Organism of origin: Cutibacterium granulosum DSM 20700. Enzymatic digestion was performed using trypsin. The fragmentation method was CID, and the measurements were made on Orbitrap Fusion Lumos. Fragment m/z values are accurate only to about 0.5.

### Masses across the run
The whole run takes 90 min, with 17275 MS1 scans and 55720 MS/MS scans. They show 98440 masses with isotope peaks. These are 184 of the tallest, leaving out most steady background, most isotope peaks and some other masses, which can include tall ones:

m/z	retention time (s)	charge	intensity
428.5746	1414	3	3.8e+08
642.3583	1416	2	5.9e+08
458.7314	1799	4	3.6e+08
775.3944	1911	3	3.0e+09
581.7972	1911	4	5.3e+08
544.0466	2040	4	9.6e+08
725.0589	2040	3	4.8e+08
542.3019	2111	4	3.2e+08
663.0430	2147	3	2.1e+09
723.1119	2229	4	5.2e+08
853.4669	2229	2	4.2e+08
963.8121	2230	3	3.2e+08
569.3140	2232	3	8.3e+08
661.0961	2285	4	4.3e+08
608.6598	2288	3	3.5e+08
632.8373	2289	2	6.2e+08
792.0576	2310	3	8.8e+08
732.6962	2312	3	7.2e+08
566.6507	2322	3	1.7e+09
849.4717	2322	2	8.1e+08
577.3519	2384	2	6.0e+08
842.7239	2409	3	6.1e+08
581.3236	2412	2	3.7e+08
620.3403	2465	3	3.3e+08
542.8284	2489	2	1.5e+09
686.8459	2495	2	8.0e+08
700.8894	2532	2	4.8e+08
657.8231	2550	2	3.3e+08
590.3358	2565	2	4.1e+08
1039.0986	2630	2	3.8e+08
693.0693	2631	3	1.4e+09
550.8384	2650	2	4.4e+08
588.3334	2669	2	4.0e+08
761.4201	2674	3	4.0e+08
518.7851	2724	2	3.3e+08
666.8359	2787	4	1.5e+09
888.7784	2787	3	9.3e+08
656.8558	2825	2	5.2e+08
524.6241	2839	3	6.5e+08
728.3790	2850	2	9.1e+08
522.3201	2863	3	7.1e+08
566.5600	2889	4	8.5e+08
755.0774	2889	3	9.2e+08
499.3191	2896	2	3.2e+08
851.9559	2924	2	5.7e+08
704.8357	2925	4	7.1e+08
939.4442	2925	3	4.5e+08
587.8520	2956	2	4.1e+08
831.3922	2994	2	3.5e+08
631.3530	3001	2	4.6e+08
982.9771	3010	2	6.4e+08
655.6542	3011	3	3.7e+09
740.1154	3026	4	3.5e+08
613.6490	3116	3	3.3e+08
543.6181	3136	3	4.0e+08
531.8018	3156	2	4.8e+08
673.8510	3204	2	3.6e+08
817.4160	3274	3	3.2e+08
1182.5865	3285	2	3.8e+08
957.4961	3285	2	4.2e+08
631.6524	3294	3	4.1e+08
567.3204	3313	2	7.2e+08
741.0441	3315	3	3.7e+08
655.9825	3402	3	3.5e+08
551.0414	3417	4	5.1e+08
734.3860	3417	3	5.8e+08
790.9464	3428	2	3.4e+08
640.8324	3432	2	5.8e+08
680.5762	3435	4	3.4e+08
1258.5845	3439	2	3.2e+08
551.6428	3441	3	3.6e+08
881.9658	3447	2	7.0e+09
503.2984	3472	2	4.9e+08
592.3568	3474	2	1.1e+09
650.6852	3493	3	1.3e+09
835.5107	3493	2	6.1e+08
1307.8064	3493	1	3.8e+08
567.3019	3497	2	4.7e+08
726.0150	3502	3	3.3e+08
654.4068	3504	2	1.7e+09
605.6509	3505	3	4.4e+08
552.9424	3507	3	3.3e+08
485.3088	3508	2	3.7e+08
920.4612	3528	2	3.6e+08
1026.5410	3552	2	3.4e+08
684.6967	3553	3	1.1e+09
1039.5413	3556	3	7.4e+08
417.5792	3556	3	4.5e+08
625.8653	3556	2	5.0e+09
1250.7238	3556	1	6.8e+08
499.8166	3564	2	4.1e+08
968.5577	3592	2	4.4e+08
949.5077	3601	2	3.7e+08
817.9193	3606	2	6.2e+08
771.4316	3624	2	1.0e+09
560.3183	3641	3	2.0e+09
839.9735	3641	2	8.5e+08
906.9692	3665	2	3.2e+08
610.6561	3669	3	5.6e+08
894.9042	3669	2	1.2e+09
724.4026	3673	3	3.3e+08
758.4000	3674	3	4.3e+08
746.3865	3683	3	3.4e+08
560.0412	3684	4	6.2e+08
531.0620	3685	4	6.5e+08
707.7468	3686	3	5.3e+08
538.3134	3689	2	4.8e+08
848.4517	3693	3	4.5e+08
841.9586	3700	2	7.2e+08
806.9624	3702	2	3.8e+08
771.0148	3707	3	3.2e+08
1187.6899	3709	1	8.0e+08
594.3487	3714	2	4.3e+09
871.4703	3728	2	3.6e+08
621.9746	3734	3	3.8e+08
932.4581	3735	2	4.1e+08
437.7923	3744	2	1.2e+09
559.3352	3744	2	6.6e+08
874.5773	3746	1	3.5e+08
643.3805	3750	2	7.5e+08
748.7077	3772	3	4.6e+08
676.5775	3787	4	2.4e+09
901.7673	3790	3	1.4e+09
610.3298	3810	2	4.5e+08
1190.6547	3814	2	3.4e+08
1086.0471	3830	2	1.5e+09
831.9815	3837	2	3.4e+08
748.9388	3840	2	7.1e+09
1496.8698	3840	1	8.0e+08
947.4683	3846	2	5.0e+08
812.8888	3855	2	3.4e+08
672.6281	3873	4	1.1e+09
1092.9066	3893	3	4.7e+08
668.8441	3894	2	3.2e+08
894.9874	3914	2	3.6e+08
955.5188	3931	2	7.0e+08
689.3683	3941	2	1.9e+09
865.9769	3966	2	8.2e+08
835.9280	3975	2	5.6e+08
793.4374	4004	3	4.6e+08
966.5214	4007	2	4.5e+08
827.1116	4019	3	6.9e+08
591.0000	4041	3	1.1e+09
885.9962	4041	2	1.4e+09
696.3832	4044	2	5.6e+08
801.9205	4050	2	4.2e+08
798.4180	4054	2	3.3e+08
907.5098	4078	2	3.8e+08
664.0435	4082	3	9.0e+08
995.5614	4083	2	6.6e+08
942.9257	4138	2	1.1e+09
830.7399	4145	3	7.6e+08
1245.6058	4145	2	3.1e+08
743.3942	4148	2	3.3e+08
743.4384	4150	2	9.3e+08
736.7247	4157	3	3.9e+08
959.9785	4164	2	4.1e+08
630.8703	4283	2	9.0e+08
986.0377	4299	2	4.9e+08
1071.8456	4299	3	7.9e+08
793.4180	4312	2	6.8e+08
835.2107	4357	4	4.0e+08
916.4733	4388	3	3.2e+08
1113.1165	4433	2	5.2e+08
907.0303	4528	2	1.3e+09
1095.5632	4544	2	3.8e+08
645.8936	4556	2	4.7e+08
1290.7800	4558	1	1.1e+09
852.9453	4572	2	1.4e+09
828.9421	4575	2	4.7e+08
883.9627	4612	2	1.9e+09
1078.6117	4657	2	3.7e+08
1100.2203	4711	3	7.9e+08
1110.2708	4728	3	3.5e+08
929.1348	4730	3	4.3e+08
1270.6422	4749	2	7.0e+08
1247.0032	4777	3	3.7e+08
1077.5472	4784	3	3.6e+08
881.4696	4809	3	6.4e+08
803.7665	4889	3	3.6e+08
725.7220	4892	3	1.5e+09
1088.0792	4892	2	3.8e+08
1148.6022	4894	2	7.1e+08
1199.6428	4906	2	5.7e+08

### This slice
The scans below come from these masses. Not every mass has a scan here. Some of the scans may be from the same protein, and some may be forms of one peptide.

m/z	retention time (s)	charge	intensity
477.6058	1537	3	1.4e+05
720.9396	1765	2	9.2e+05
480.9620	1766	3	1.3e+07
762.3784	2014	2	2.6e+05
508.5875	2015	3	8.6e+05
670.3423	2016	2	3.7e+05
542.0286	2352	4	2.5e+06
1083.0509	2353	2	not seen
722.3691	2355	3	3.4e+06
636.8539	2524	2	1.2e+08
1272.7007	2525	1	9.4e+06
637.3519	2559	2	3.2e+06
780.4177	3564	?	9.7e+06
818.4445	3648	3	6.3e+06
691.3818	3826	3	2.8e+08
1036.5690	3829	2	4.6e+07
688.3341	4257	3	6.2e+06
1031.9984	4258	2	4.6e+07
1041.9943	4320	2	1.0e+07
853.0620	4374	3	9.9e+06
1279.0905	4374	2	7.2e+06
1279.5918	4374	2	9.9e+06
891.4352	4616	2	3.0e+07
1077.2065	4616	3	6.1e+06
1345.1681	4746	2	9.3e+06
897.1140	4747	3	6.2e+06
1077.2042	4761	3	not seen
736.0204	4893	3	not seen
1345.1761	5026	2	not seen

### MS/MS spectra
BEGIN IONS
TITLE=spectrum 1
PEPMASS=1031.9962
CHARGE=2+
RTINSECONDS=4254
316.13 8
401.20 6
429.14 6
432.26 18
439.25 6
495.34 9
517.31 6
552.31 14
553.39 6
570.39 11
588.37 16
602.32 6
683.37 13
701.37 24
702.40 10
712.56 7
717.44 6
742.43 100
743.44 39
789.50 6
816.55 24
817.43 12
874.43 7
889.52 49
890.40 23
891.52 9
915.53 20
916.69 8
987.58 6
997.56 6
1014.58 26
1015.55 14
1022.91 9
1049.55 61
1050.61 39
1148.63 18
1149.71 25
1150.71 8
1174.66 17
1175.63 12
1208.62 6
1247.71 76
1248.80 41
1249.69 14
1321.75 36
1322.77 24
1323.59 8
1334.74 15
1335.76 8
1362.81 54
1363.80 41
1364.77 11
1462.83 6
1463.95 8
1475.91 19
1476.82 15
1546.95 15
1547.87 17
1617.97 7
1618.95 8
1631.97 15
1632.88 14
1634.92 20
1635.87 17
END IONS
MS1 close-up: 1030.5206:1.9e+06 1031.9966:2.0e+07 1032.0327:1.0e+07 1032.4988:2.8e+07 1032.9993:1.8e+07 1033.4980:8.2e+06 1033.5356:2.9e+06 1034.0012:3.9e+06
Best match: MALIGDQWVC[+57.0215]FPNVEQR
Certainty: 0.99
From: Polyribonucleotide nucleotidyltransferase (pnp, U1F923)
Matched peaks: 316.13 is b_3, 401.20 is a_4, 432.26 is y_3, 701.37 is a_7, 712.56 is b_7-NH3, 742.43 is y_6, 743.44 is y_6 13C, 789.50 is y_12++, 874.43 is y_14++, 889.52 is y_7, 890.40 is y_7 13C, 915.53 is b_8, 916.69 is b_8 13C, 997.56 is b_9-NH3, 1014.58 is b_9, 1015.55 is b_9 13C, 1022.91 is p-H2O++, 1049.55 is y_8, 1050.61 is y_8 13C, 1148.63 is y_9, 1174.66 is b_10, 1175.63 is b_10 13C, 1321.75 is b_11, 1322.77 is b_11 13C, 1334.74 is y_10, 1335.76 is y_10 13C, 1462.83 is y_11, 1631.97 is b_14, 1632.88 is b_14 13C, 1634.92 is y_13, 1635.87 is y_13 13C

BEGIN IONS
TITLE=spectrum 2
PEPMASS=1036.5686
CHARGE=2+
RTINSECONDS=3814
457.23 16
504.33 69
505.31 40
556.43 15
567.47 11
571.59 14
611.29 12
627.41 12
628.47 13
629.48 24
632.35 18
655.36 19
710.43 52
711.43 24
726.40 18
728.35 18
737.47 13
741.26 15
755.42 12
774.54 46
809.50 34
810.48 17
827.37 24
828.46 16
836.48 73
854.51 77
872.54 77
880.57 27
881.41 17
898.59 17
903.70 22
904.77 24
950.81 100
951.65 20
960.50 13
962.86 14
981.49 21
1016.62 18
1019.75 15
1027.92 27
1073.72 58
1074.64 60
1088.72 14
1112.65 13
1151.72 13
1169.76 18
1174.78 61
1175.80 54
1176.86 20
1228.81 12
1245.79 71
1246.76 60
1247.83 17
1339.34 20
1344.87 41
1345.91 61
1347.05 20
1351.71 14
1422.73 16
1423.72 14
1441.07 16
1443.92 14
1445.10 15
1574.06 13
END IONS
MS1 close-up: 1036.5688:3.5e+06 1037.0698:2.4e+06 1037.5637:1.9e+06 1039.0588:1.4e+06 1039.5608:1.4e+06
Best match: TAPTEEVVATGLEAAKPFIK
Certainty: 0.99
From: Polyribonucleotide nucleotidyltransferase (pnp, U1F923)
Matched peaks: 504.33 is y_4, 611.29 is b_6-H2O, 629.48 is b_6, 632.35 is y_5, 710.43 is b_7-H2O, 711.43 is b_7-H2O 13C, 728.35 is b_7, 774.54 is y_7, 809.50 is b_8-H2O, 810.48 is b_8-H2O 13C, 827.37 is b_8, 828.46 is b_8 13C, 880.57 is b_9-H2O, 881.41 is b_9-H2O 13C, 898.59 is b_9, 903.70 is y_8, 950.81 is y_18++, 981.49 is b_10-H2O, 1016.62 is y_9, 1027.92 is p-H2O++, 1073.72 is y_10, 1151.72 is b_12-H2O, 1169.76 is b_12, 1174.78 is y_11, 1175.80 is y_11 13C, 1228.81 is y_12-NH3, 1245.79 is y_12, 1246.76 is y_12 13C, 1344.87 is y_13, 1351.71 is b_14-H2O, 1422.73 is b_15-H2O, 1423.72 is b_15-H2O 13C, 1443.92 is y_14, 1445.10 is y_14 13C

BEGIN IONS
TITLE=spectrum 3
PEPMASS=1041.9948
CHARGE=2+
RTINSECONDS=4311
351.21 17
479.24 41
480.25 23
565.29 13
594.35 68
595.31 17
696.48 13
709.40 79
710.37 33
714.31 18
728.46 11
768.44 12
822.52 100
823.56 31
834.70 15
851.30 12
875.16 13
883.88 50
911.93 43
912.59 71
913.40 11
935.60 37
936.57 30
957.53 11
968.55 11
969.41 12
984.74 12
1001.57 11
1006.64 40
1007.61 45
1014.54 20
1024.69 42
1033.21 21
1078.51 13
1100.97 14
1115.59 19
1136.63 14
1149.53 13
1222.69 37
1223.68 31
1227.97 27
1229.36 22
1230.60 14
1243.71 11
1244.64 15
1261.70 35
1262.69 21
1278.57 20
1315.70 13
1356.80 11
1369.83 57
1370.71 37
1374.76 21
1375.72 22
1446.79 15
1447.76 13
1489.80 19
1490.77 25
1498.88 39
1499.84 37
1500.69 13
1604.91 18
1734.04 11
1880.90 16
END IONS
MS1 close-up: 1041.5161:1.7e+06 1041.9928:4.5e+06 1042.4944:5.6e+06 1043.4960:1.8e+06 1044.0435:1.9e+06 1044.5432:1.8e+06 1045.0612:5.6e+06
Best match: MEGPGLEFSEAIIDN[+0.9840]GAFGK
Certainty: 0.95
From: Polyribonucleotide nucleotidyltransferase (pnp, U1F923)
Matched peaks: 351.21 is y_3, 479.24 is y_5, 594.35 is y_6, 595.31 is y_6 13C, 696.48 is b_7-H2O, 709.40 is y_7, 710.37 is y_7 13C, 714.31 is b_7, 822.52 is y_8, 823.56 is y_8 13C, 883.88 is y_17++, 911.93 is y_18++, 935.60 is y_9, 1006.64 is y_10, 1033.21 is p-H2O++, 1222.69 is y_12, 1223.68 is y_12 13C, 1243.71 is b_12-H2O, 1261.70 is b_12, 1262.69 is b_12 13C, 1356.80 is b_13-H2O, 1369.83 is y_13, 1370.71 is y_13 13C, 1374.76 is b_13, 1375.72 is b_13 13C, 1489.80 is b_14, 1498.88 is y_14, 1499.84 is y_14 13C, 1604.91 is b_15

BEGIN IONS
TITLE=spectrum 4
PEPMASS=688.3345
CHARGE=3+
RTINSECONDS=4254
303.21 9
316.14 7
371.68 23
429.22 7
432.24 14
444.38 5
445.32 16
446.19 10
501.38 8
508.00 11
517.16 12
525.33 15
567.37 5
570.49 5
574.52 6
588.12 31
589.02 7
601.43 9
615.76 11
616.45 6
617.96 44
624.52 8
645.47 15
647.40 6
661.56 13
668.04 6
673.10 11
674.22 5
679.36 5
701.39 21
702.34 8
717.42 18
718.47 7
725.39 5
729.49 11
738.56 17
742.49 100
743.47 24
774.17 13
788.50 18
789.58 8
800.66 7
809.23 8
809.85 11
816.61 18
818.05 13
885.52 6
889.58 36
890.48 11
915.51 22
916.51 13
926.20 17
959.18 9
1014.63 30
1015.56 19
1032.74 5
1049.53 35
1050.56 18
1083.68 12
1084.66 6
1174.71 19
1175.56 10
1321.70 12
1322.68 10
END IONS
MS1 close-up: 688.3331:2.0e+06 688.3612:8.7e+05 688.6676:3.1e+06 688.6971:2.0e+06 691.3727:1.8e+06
Same neutral mass as scan 1, at another charge and at about the same time. The peaks in common include scan 1's b_8, b_9, b_10, b_11, y_3, y_6, y_7 and y_8.
Best match: MALIGDQWVC[+57.0215]FPNVEQR
Certainty: 0.99
From: Polyribonucleotide nucleotidyltransferase (pnp, U1F923)
Matched peaks: 303.21 is y_2, 316.14 is b_3, 429.22 is b_4, 432.24 is y_3, 445.32 is y_7++, 508.00 is b_9++, 525.33 is y_8++, 588.12 is b_10++, 601.43 is b_6, 645.47 is y_5, 661.56 is b_11++, 668.04 is y_10++, 725.39 is y_6-NH3, 729.49 is b_7, 742.49 is y_6, 743.47 is y_6 13C, 816.61 is b_14++, 818.05 is y_13++, 889.58 is y_7, 890.48 is y_7 13C, 915.51 is b_8, 916.51 is b_8 13C, 1014.63 is b_9, 1015.56 is b_9 13C, 1049.53 is y_8, 1050.56 is y_8 13C, 1174.71 is b_10, 1175.56 is b_10 13C, 1321.70 is b_11, 1322.68 is b_11 13C

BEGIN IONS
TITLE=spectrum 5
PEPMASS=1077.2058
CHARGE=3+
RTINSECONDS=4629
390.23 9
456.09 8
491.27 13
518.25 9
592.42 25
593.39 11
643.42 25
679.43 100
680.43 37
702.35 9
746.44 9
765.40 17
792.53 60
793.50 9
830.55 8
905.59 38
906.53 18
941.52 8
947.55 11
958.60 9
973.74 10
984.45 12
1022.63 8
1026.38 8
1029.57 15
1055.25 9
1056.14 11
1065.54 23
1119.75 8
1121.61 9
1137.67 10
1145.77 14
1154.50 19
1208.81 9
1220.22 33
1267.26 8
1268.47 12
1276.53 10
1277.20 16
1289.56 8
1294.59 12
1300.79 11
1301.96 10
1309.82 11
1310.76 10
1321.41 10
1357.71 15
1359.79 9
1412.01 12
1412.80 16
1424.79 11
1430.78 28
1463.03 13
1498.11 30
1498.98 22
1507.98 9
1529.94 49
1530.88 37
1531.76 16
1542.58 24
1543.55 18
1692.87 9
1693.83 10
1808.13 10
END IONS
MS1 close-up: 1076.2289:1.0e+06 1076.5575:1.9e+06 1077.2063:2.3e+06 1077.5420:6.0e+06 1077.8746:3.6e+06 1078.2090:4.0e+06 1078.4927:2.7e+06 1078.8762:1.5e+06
Best match: FEAGLLAQQADGSAAVYLDGDTMLLSTTTAAK
Certainty: 0.99
From: Polyribonucleotide nucleotidyltransferase (pnp, U1F923)
Matched peaks: 390.23 is y_4, 491.27 is y_5, 518.25 is b_5, 592.42 is y_6, 593.39 is y_6 13C, 679.43 is y_7, 680.43 is y_7 13C, 702.35 is b_7, 765.40 is b_16++, 792.53 is y_8, 793.50 is y_8 13C, 830.55 is b_8, 905.59 is y_9, 906.53 is y_9 13C, 941.52 is b_9-NH3, 958.60 is b_9, 1029.57 is b_10, 1119.75 is y_11-H2O, 1137.67 is y_11, 1267.26 is b_25-H2O++, 1276.53 is b_25++, 1309.82 is y_13, 1310.76 is y_13 13C, 1359.79 is b_14, 1412.80 is b_15-H2O, 1424.79 is y_14, 1430.78 is b_15, 1498.11 is b_30-H2O++, 1529.94 is b_16, 1530.88 is b_16 13C, 1542.58 is b_31++, 1692.87 is b_17, 1693.83 is b_17 13C

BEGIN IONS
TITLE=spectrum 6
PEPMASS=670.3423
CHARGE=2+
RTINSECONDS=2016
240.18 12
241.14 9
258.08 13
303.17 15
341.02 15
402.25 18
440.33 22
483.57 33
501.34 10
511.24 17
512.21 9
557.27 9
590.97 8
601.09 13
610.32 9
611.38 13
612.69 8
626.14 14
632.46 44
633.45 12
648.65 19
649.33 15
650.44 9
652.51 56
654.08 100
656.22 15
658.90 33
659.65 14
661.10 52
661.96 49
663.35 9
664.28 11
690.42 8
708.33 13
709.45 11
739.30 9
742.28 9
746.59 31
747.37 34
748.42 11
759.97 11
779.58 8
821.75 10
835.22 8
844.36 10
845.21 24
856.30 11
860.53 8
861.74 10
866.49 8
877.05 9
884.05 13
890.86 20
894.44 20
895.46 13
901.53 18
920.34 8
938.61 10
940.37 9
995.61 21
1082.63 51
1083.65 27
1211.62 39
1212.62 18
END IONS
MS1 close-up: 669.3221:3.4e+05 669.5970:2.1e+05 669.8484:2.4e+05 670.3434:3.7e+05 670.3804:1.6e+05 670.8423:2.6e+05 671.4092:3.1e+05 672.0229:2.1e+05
Best match: KESTFDMVVAGR
Certainty: 0.90
From: Polyribonucleotide nucleotidyltransferase (pnp, U1F923)
Matched peaks: 240.18 is b_2-H2O, 258.08 is b_2, 303.17 is y_3, 402.25 is y_4, 501.34 is y_5, 632.46 is y_6, 633.45 is y_6 13C, 661.10 is p-H2O++, 690.42 is b_6-H2O, 708.33 is b_6, 747.37 is y_7, 748.42 is y_7 13C, 894.44 is y_8, 895.46 is y_8 13C, 995.61 is y_9, 1082.63 is y_10, 1083.65 is y_10 13C, 1211.62 is y_11, 1212.62 is y_11 13C

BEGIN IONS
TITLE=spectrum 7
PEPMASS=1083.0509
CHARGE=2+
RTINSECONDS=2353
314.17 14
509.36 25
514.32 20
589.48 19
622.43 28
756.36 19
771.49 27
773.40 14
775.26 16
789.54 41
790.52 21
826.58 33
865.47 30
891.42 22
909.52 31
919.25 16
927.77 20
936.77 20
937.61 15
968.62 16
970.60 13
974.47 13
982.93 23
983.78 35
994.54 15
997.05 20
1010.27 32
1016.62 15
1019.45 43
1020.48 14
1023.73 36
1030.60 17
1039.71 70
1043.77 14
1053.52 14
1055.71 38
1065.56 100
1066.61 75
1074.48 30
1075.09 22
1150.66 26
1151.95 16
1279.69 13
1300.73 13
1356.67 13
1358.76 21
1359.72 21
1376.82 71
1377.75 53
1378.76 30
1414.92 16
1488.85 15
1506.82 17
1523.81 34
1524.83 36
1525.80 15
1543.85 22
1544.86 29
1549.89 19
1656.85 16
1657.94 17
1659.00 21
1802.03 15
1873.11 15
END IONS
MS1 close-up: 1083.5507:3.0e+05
Best match: AELAEKFPERENEISGAFK
Certainty: 0.99
From: Polyribonucleotide nucleotidyltransferase (pnp, U1F923)
Matched peaks: 314.17 is b_3, 509.36 is y_5, 514.32 is b_5, 622.43 is y_6, 771.49 is b_7-H2O, 789.54 is b_7, 790.52 is b_7 13C, 826.58 is y_14++, 865.47 is y_8, 936.77 is b_17++, 994.54 is y_9, 1010.27 is b_18++, 1074.48 is p-H2O++, 1150.66 is y_10, 1279.69 is y_11, 1300.73 is b_11, 1358.76 is y_12-H2O, 1376.82 is y_12, 1377.75 is y_12 13C, 1506.82 is y_13-NH3, 1523.81 is y_13, 1524.83 is y_13 13C, 1543.85 is b_13, 1656.85 is b_14, 1657.94 is b_14 13C

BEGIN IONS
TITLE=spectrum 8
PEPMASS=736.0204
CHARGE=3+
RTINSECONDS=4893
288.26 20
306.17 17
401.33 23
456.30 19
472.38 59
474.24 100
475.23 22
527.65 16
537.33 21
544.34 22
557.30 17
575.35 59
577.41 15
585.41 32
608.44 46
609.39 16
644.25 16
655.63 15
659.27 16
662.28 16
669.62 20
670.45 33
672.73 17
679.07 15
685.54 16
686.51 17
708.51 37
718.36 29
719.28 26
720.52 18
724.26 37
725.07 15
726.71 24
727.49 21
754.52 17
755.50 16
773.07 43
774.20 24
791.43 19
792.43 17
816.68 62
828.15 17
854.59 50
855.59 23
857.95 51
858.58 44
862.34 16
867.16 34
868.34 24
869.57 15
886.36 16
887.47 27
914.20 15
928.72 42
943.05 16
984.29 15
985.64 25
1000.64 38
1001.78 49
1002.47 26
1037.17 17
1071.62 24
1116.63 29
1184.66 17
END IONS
Best match: VLADGDVAIMMVEAESTPATW
Certainty: 0.99
From: Polyribonucleotide nucleotidyltransferase (pnp, U1F923)
Matched peaks: 288.26 is y_2-H2O, 306.17 is y_2, 456.30 is b_5, 474.24 is y_4, 475.23 is y_4 13C, 575.35 is y_5, 608.44 is b_12++, 662.28 is y_6, 670.45 is b_7, 708.51 is b_14++, 773.07 is b_15++, 791.43 is y_7, 816.68 is b_16++, 854.59 is b_9, 855.59 is b_9 13C, 857.95 is b_17-H2O++, 862.34 is y_8, 867.16 is b_17++, 985.64 is b_10, 1001.78 is b_20++, 1116.63 is b_11

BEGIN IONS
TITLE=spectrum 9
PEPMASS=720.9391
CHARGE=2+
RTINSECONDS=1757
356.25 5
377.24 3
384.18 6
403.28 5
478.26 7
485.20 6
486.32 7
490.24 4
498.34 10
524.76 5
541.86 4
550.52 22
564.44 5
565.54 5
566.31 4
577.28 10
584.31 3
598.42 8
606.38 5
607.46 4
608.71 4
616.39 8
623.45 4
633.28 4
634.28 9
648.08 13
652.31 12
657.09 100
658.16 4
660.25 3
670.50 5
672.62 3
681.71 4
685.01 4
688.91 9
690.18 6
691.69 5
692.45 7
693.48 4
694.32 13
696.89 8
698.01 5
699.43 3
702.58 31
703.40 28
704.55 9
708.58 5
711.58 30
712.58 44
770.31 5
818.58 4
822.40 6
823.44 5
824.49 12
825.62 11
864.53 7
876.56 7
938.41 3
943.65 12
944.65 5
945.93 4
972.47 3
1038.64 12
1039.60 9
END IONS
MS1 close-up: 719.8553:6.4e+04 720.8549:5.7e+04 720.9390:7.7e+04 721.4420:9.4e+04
Best match: LIDRPIRPSFVK
Certainty: 0.99
From: Polyribonucleotide nucleotidyltransferase (pnp, U1F923)
Matched peaks: 498.34 is b_4, 550.52 is y_9++, 577.28 is y_5 or b_5-H2O, 648.08 is b_11++, 708.58 is b_6, 864.53 is b_7, 943.65 is y_8

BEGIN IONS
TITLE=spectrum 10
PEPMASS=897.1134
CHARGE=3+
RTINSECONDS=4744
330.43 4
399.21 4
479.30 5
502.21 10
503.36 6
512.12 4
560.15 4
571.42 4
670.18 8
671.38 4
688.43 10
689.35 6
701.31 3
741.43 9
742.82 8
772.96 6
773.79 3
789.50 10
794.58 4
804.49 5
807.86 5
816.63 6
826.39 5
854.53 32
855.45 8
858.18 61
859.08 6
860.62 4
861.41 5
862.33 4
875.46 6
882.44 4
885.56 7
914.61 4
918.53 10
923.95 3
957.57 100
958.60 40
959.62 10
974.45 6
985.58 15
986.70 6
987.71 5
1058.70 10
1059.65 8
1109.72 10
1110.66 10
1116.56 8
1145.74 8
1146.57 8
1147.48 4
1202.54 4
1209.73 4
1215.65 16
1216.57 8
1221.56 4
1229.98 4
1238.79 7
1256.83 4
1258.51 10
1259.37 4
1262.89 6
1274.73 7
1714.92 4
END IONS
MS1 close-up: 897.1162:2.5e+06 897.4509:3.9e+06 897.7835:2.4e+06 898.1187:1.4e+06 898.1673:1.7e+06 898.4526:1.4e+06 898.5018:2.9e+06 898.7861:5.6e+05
Relative to scan 8, the neutral mass is about 483.28 Da heavier. Shared peaks include scan 8's b_9, b_10, b_11, b_15++ and b_16++. Moved by the same mass: that scan's y_2 to 789.50 (y_6 here), y_4 to 957.57 (y_8 here), y_5 to 1058.70 (y_9 here), y_6 to 1145.74 (y_10 here), y_7 to 1274.73 (y_11 here).
Best match: VLADGDVAIMMVEAESTPATWDLVR
Certainty: 0.99
From: Polyribonucleotide nucleotidyltransferase (pnp, U1F923)
Matched peaks: 399.21 is b_4, 479.30 is y_8++, 502.21 is y_4, 571.42 is b_6, 688.43 is y_5, 689.35 is y_5 13C, 741.43 is b_8, 772.96 is b_15++, 789.50 is y_6, 816.63 is b_16++, 854.53 is b_9, 855.45 is b_9 13C, 858.18 is b_17-H2O++, 860.62 is y_7, 918.53 is y_16++, 957.57 is y_8, 958.60 is y_8 13C, 985.58 is b_10, 986.70 is b_10 13C, 1058.70 is y_9, 1059.65 is y_9 13C, 1116.56 is b_11, 1145.74 is y_10, 1215.65 is b_12, 1216.57 is b_12 13C, 1258.51 is b_24++, 1274.73 is y_11, 1714.92 is b_17-H2O

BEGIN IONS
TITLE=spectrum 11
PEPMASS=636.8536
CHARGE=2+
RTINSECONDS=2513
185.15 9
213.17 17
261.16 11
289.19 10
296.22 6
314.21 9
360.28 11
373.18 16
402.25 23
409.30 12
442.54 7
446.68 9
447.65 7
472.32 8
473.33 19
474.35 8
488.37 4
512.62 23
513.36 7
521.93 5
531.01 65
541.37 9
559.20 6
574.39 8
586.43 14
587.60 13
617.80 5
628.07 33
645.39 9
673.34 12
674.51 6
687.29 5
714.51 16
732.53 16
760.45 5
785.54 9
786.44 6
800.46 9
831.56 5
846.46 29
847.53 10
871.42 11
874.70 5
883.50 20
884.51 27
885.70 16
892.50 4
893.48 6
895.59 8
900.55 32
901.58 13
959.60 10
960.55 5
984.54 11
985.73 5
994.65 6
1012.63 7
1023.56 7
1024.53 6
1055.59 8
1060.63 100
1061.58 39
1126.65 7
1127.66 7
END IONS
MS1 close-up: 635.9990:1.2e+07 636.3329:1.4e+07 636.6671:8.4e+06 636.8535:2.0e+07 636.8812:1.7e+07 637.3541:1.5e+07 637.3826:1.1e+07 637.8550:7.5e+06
Best match: VLC[+57.0215]DAQLALAAK
Certainty: 0.99
From: Polyribonucleotide nucleotidyltransferase (pnp, U1F923)
Matched peaks: 185.15 is a_2, 213.17 is b_2, 289.19 is y_3, 373.18 is b_3, 402.25 is y_4, 473.33 is y_5, 474.35 is y_5 13C, 488.37 is b_4, 531.01 is y_10++, 541.37 is b_5-H2O, 559.20 is b_5, 586.43 is y_6, 628.07 is p-H2O++, 687.29 is b_6, 714.51 is y_7, 785.54 is y_8, 786.44 is y_8 13C, 800.46 is b_7, 871.42 is b_8, 883.50 is y_9-NH3, 900.55 is y_9, 901.58 is y_9 13C, 984.54 is b_9, 985.73 is b_9 13C, 1055.59 is b_10, 1060.63 is y_10, 1061.58 is y_10 13C, 1126.65 is b_11

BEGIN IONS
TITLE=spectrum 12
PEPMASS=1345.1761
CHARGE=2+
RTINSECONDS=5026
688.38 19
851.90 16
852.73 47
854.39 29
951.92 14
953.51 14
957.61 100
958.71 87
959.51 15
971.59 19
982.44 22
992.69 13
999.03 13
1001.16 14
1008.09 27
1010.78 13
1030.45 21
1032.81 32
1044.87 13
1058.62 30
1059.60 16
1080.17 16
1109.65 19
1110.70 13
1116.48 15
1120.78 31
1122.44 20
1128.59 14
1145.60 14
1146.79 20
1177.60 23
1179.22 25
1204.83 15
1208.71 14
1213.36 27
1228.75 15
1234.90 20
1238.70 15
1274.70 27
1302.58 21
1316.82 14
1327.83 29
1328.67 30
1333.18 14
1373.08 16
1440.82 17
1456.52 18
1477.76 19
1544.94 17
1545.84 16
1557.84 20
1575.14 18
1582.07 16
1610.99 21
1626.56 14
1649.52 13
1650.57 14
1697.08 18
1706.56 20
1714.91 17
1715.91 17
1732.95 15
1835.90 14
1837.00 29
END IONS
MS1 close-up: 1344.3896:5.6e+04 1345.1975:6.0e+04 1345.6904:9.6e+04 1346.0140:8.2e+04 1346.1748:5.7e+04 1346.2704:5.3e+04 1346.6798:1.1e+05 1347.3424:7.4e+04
The same neutral mass as scan 10, at another charge, but 5 min later. Recurring here: scan 10's b_9, b_11, y_5, y_8, y_9, y_10 and y_11.
Best match: VLADGDVAIMMVEAESTPATWDLVR
Certainty: 0.90
From: Polyribonucleotide nucleotidyltransferase (pnp, U1F923)
Matched peaks: 688.38 is y_5, 852.73 is y_15++, 854.39 is b_9, 957.61 is y_8, 1010.78 is y_18++, 1058.62 is y_9, 1059.60 is y_9 13C, 1116.48 is b_11, 1128.59 is y_10-NH3, 1145.60 is y_10, 1274.70 is y_11, 1328.67 is y_12-NH3, 1544.94 is b_15, 1545.84 is b_15 13C, 1714.91 is b_17-H2O, 1715.91 is b_17-H2O 13C, 1732.95 is b_17, 1835.90 is y_16

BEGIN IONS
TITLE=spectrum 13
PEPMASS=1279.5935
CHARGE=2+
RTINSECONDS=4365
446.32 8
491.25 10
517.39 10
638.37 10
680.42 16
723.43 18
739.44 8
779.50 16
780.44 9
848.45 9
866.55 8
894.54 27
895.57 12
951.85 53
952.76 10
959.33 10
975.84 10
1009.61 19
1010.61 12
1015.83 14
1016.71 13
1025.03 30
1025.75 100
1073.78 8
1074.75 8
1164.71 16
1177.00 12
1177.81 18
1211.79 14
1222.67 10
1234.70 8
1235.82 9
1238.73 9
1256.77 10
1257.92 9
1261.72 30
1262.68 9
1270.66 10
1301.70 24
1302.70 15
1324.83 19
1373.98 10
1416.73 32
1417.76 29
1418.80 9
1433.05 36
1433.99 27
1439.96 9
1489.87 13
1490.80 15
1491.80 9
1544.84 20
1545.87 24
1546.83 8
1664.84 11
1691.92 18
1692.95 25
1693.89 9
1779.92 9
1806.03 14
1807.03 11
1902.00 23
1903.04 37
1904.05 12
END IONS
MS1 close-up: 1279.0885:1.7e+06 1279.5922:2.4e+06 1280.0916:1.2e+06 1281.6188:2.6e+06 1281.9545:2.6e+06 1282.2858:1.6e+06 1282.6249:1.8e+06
Best match: ETYDFPIFKDYEDDVYAAVEK at M+1
Certainty: 0.99
From: Polyribonucleotide nucleotidyltransferase (pnp, U1F923)
Matched peaks: 446.32 is y_4, 491.25 is b_4-H2O, 517.39 is y_5, 638.37 is b_5-H2O, 680.42 is y_6, 779.50 is y_7, 780.44 is y_7 13C, 848.45 is b_7-H2O, 866.55 is b_7, 894.54 is y_8, 895.57 is y_8 13C, 951.85 is y_16++, 1009.61 is y_9, 1010.61 is y_9 13C, 1025.03 is y_17++, 1073.78 is y_18-H2O++, 1238.73 is b_10-H2O, 1256.77 is b_10, 1257.92 is b_10 13C, 1301.70 is y_11, 1302.70 is y_11 13C, 1416.73 is y_12, 1417.76 is y_12 13C, 1544.84 is y_13, 1691.92 is y_14, 1902.00 is y_16

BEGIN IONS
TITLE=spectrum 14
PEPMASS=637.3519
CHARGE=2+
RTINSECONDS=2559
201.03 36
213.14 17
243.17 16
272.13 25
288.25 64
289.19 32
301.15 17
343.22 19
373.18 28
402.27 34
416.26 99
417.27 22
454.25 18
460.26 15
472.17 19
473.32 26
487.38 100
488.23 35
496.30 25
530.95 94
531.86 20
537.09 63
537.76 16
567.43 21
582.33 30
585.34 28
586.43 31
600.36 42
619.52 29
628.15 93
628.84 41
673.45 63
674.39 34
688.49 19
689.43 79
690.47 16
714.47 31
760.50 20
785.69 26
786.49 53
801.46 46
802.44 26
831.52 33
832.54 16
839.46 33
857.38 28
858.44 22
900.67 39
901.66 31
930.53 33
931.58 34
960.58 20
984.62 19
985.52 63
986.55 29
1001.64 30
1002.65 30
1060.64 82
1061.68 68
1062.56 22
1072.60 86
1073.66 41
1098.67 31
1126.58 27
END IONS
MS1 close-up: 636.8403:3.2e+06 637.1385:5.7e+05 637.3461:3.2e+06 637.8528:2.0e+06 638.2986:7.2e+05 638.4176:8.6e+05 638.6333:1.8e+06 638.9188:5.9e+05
Best match: VLC[+57.0215]DAQLALAAK at M+1
Certainty: 0.95
From: Polyribonucleotide nucleotidyltransferase (pnp, U1F923)
Matched peaks: 213.14 is b_2, 272.13 is y_3-NH3, 373.18 is b_3, 402.27 is y_4, 460.26 is a_4, 473.32 is y_5, 530.95 is y_10++, 586.43 is y_6, 628.15 is p-H2O++, 714.47 is y_7, 785.69 is y_8, 900.67 is y_9, 984.62 is b_9, 1060.64 is y_10, 1061.68 is y_10 13C, 1126.58 is b_11

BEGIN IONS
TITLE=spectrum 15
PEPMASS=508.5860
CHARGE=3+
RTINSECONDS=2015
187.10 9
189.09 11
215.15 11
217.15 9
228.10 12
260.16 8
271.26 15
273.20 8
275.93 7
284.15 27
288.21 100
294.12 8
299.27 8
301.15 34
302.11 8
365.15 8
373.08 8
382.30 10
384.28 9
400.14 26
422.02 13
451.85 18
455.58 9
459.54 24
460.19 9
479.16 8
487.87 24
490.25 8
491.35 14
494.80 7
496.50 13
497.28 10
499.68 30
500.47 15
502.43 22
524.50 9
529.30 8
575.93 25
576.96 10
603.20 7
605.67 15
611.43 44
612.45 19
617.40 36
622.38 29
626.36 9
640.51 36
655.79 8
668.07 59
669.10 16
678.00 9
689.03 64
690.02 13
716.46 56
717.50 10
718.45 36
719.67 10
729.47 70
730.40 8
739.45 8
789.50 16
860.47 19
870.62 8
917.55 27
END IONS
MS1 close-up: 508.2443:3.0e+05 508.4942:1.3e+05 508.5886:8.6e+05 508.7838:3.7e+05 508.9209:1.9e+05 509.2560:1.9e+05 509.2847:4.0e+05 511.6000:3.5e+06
Best match: FPERENEISGAFK
Certainty: 0.90
From: Polyribonucleotide nucleotidyltransferase (pnp, U1F923)
Matched peaks: 217.15 is a_2, 294.12 is y_2, 365.15 is y_3, 451.85 is b_7++, 491.35 is y_5-H2O, 575.93 is y_10++, 622.38 is y_6, 640.51 is y_11++, 689.03 is y_12++

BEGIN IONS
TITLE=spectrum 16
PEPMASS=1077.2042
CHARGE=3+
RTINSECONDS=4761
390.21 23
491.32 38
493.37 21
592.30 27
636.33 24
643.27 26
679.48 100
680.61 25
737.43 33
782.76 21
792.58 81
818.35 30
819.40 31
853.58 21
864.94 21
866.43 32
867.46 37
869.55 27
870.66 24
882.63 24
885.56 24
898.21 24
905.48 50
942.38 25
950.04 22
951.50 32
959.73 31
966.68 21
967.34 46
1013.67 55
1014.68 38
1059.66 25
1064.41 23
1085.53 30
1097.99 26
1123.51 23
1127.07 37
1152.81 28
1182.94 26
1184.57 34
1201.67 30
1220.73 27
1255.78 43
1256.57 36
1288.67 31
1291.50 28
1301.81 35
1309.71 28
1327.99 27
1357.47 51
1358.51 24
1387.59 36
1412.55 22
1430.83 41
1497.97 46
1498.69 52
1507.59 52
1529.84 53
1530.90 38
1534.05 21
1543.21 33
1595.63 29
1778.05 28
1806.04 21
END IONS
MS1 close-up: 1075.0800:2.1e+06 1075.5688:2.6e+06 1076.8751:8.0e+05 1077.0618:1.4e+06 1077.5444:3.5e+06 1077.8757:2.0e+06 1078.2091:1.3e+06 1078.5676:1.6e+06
Same precursor as scan 5, but 2 min later. The peaks in common include scan 5's b_16, y_4, y_5, y_6, y_7, y_8, y_9 and y_13.
Best match: FEAGLLAQQADGSAAVYLDGDTMLLSTTTAAK
Certainty: 0.90
From: Polyribonucleotide nucleotidyltransferase (pnp, U1F923)
Matched peaks: 390.21 is y_4, 491.32 is y_5, 592.30 is y_6, 679.48 is y_7, 680.61 is y_7 13C, 792.58 is y_8, 905.48 is y_9, 1097.99 is b_22++, 1201.67 is b_12, 1288.67 is b_13, 1309.71 is y_13, 1430.83 is b_15, 1497.97 is b_30-H2O++, 1529.84 is b_16, 1530.90 is b_16 13C, 1806.04 is b_18

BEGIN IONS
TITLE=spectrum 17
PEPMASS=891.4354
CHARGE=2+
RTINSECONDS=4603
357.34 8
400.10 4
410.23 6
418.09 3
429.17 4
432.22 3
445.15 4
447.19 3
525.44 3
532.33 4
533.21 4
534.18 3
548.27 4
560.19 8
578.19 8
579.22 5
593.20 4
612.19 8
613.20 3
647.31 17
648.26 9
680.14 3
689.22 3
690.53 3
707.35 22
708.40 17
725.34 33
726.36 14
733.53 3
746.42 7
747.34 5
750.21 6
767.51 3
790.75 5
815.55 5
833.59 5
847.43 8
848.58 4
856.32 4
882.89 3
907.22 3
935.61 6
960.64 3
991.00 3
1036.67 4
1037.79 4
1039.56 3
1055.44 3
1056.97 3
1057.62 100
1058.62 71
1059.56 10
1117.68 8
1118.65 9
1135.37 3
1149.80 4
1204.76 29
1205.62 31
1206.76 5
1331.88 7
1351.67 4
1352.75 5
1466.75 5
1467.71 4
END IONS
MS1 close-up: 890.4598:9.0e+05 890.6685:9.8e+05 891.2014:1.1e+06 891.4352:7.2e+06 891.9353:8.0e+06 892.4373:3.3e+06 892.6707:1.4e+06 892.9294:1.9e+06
Best match: DSIDFFPLTVDVEER
Certainty: 0.99
From: Polyribonucleotide nucleotidyltransferase (pnp, U1F923)
Matched peaks: 532.33 is y_4, 560.19 is b_5-H2O, 578.19 is b_5, 647.31 is y_5, 648.26 is y_5 13C, 707.35 is b_6-H2O, 725.34 is b_6, 726.36 is b_6 13C, 746.42 is y_6, 847.43 is y_7, 848.58 is y_7 13C, 935.61 is b_8, 960.64 is y_8, 1036.67 is b_9, 1039.56 is y_9-H2O, 1057.62 is y_9, 1058.62 is y_9 13C, 1117.68 is b_10-H2O, 1204.76 is y_10, 1351.67 is y_11, 1466.75 is y_12, 1467.71 is y_12 13C

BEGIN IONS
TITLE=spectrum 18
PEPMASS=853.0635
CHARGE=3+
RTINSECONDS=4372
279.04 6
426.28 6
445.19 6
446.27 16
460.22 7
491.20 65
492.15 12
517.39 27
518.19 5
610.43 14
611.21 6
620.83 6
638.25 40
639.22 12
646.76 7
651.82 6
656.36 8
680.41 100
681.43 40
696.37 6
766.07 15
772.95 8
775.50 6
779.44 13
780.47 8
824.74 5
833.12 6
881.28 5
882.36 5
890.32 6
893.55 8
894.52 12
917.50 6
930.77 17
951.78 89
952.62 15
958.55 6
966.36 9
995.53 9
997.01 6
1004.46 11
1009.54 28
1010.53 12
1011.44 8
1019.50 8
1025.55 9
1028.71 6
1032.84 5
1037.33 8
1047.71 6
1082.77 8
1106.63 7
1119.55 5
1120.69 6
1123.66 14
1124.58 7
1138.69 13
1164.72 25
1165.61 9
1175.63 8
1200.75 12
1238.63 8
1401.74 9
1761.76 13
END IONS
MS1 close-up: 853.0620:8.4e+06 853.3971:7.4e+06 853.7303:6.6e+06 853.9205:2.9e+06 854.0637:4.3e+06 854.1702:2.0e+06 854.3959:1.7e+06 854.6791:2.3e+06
Best match: ETYDFPIFKDYEDDVYAAVEK
Certainty: 0.99
From: Polyribonucleotide nucleotidyltransferase (pnp, U1F923)
Matched peaks: 446.27 is y_4, 491.20 is b_4-H2O, 492.15 is b_4-H2O 13C, 517.39 is y_5, 518.19 is y_5 13C, 638.25 is b_5-H2O, 639.22 is b_5-H2O 13C, 656.36 is b_5, 680.41 is y_6, 681.43 is y_6 13C, 766.07 is b_12-H2O++, 772.95 is y_13++, 779.44 is y_7, 780.47 is y_7 13C, 894.52 is y_8, 930.77 is b_15-H2O++ or b_15-NH3++, 951.78 is y_16++, 995.53 is b_8-H2O, 1009.54 is y_9, 1010.53 is y_9 13C, 1047.71 is b_17-H2O++, 1082.77 is y_18++, 1123.66 is b_9-H2O, 1138.69 is y_10, 1238.63 is b_10-H2O, 1401.74 is b_11-H2O, 1761.76 is b_14-NH3

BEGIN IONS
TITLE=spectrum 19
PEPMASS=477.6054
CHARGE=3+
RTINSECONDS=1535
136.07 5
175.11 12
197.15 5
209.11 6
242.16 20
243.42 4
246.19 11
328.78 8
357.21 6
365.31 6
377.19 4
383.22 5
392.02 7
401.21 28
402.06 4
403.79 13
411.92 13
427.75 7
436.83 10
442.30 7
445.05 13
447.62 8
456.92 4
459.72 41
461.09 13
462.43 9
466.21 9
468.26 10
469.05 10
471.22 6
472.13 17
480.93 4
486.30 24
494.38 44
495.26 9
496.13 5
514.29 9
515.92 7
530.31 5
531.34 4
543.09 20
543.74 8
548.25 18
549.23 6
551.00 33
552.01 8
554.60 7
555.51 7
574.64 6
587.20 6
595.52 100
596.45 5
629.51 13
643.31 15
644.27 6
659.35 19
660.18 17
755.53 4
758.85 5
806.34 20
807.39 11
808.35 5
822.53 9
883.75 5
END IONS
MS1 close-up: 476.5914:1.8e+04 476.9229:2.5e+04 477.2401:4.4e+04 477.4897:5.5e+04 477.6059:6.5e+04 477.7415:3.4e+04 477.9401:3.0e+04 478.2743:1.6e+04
Best match: IKAELAEKFPER
Certainty: 0.95
From: Polyribonucleotide nucleotidyltransferase (pnp, U1F923)
Matched peaks: 175.11 is y_1, 242.16 is b_2, 383.22 is y_3-H2O, 401.21 is y_3, 402.06 is y_3 13C, 486.30 is y_8-H2O++, 515.92 is b_9++, 530.31 is y_4-H2O, 548.25 is y_4, 549.23 is y_4 13C, 551.00 is y_9-H2O++, 595.52 is y_10++, 659.35 is y_11++ or y_5-NH3, 755.53 is b_7

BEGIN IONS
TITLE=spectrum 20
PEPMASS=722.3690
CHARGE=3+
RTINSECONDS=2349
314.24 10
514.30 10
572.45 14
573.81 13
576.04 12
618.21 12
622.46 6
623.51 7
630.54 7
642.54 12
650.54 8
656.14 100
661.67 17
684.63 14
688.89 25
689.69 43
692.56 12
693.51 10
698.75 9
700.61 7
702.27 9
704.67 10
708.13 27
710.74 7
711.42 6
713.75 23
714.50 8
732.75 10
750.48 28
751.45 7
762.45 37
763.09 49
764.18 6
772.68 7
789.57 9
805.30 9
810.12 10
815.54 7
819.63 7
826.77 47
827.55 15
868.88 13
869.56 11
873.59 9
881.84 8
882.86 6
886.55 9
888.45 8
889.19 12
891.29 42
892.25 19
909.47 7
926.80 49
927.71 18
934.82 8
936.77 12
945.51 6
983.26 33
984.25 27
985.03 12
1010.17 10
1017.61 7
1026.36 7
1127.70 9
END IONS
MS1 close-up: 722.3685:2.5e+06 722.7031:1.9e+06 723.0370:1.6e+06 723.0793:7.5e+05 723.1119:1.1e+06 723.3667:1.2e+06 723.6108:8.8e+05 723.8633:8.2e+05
Same neutral mass as scan 7, in a different charge state and at about the same time. The peaks in common include scan 7's b_3, b_5, b_7, b_17++, b_18++, y_6 and y_14++.
Best match: AELAEKFPERENEISGAFK
Certainty: 0.99
From: Polyribonucleotide nucleotidyltransferase (pnp, U1F923)
Matched peaks: 314.24 is b_3, 514.30 is b_5, 576.04 is y_10++, 618.21 is y_16+++, 622.46 is y_6, 656.14 is y_17+++, 688.89 is y_12++, 698.75 is y_18+++ or b_12-H2O++, 708.13 is b_12++, 762.45 is y_13++, 772.68 is b_13++, 789.57 is b_7, 826.77 is y_14++, 886.55 is b_8, 891.29 is y_15++, 926.80 is y_16++, 936.77 is b_17++, 983.26 is y_17++, 1010.17 is b_18++

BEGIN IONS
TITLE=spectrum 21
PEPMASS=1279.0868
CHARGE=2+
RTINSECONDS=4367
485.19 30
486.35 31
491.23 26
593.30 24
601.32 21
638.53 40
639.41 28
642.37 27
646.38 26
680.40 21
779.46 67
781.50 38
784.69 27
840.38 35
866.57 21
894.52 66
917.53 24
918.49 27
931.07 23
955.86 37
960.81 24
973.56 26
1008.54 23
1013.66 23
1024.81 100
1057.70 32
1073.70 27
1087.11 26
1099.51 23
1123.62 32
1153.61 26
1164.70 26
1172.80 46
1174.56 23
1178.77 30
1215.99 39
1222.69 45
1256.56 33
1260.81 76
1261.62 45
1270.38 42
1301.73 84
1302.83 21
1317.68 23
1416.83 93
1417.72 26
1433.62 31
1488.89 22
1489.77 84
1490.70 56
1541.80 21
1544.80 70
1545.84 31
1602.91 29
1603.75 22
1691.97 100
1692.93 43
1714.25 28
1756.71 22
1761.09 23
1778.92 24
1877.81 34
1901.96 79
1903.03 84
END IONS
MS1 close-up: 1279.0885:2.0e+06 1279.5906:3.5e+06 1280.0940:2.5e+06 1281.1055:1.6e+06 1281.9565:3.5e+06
The same neutral mass as scan 18, at another charge and at about the same time. The peaks in common include that scan's y_6, y_7 and y_8.
Best match: ETYDFPIFKDYEDDVYAAVEK
Certainty: 0.90
From: Polyribonucleotide nucleotidyltransferase (pnp, U1F923)
Matched peaks: 491.23 is b_4-H2O, 642.37 is y_11-H2O++, 680.40 is y_6, 779.46 is y_7, 866.57 is b_7, 894.52 is y_8, 1013.66 is b_8, 1073.70 is y_18-H2O++, 1123.62 is b_9-H2O, 1256.56 is b_10, 1270.38 is p-H2O++, 1301.73 is y_11, 1302.83 is y_11 13C, 1416.83 is y_12, 1417.72 is y_12 13C, 1544.80 is y_13, 1545.84 is y_13 13C, 1691.97 is y_14, 1692.93 is y_14 13C, 1778.92 is b_14, 1877.81 is b_15, 1901.96 is y_16, 1903.03 is y_16 13C

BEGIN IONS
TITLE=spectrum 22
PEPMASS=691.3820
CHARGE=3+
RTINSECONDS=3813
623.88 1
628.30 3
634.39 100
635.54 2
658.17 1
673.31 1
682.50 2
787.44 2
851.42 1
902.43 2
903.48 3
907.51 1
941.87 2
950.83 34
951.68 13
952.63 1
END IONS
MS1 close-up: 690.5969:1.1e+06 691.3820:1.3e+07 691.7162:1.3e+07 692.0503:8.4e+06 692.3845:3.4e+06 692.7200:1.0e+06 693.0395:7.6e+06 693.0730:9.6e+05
Best match: TAPTEEVVATGLEAAKPFIK
Certainty: 0.90
From: Polyribonucleotide nucleotidyltransferase (pnp, U1F923)
Matched peaks: 634.39 is y_18+++, 903.48 is y_8, 950.83 is y_18++

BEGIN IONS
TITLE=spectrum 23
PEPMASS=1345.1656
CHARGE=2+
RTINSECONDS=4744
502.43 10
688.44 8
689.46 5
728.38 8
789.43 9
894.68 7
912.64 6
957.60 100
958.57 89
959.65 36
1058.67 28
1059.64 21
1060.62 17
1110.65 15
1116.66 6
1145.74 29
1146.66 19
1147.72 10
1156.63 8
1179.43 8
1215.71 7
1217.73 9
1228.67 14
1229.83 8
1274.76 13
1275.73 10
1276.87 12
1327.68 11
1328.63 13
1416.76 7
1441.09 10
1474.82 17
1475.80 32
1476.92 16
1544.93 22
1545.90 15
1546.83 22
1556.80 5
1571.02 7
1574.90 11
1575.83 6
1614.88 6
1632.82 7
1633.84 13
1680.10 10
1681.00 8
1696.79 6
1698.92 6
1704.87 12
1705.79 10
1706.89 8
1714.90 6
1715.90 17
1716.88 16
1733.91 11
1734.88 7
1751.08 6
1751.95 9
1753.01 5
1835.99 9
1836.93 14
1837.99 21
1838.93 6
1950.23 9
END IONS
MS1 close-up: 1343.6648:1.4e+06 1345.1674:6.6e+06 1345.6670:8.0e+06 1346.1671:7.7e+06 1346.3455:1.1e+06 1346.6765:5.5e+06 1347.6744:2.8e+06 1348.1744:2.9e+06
Same neutral mass as scan 10, in a different charge state and at about the same time. Recurring here: that scan's b_12, y_4, y_5, y_6, y_8, y_9, y_10 and y_11.
Best match: VLADGDVAIMMVEAESTPATWDLVR
Certainty: 0.99
From: Polyribonucleotide nucleotidyltransferase (pnp, U1F923)
Matched peaks: 502.43 is y_4, 688.44 is y_5, 789.43 is y_6, 957.60 is y_8, 1058.67 is y_9, 1059.64 is y_9 13C, 1116.66 is b_11, 1145.74 is y_10, 1146.66 is y_10 13C, 1215.71 is b_12, 1274.76 is y_11, 1275.73 is y_11 13C, 1327.68 is y_12-H2O or b_13-NH3, 1474.82 is y_13, 1544.93 is b_15, 1545.90 is b_15 13C, 1556.80 is y_14-NH3, 1614.88 is b_16-NH3, 1704.87 is y_15, 1705.79 is y_15 13C, 1714.90 is b_17-H2O, 1835.99 is y_16

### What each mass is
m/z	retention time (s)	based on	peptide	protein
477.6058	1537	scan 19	IKAELAEKFPER	pnp
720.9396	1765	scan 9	LIDRPIRPSFVK	pnp
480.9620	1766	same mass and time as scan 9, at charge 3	LIDRPIRPSFVK	pnp
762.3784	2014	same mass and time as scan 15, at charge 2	FPERENEISGAFK	pnp
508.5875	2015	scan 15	FPERENEISGAFK	pnp
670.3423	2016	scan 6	KESTFDMVVAGR	pnp
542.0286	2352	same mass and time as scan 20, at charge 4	AELAEKFPERENEISGAFK	pnp
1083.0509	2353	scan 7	AELAEKFPERENEISGAFK	pnp
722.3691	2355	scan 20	AELAEKFPERENEISGAFK	pnp
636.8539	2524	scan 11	VLC[+57.0215]DAQLALAAK	pnp
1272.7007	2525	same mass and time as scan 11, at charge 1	VLC[+57.0215]DAQLALAAK	pnp
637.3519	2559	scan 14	VLC[+57.0215]DAQLALAAK at M+1	pnp
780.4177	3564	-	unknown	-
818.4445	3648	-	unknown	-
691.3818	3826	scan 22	TAPTEEVVATGLEAAKPFIK	pnp
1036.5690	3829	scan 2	TAPTEEVVATGLEAAKPFIK	pnp
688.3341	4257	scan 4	MALIGDQWVC[+57.0215]FPNVEQR	pnp
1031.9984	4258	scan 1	MALIGDQWVC[+57.0215]FPNVEQR	pnp
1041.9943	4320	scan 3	MEGPGLEFSEAIIDN[+0.9840]GAFGK	pnp
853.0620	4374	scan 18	ETYDFPIFKDYEDDVYAAVEK	pnp
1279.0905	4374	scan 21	ETYDFPIFKDYEDDVYAAVEK	pnp
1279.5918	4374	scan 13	ETYDFPIFKDYEDDVYAAVEK at M+1	pnp
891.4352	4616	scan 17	DSIDFFPLTVDVEER	pnp
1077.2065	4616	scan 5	FEAGLLAQQADGSAAVYLDGDTMLLSTTTAAK	pnp
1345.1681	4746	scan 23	VLADGDVAIMMVEAESTPATWDLVR	pnp
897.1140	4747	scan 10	VLADGDVAIMMVEAESTPATWDLVR	pnp
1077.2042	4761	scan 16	FEAGLLAQQADGSAAVYLDGDTMLLSTTTAAK	pnp
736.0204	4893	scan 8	VLADGDVAIMMVEAESTPATW	pnp
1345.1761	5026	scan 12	VLADGDVAIMMVEAESTPATWDLVR	pnp

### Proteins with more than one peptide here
- Scans 1, 2, 3, 4, 5, 6, 7, 8, 9, 10, 11, 12, 13, 14, 15, 16, 17, 18, 19, 20, 21, 22 and 23: 14 peptides of Polyribonucleotide nucleotidyltransferase (pnp, U1F923). These scans cover residues 1-20, 25-56, 60-74, 102-113, 162-215, 219-250, 254-274 and 303-323 of its 734 residues.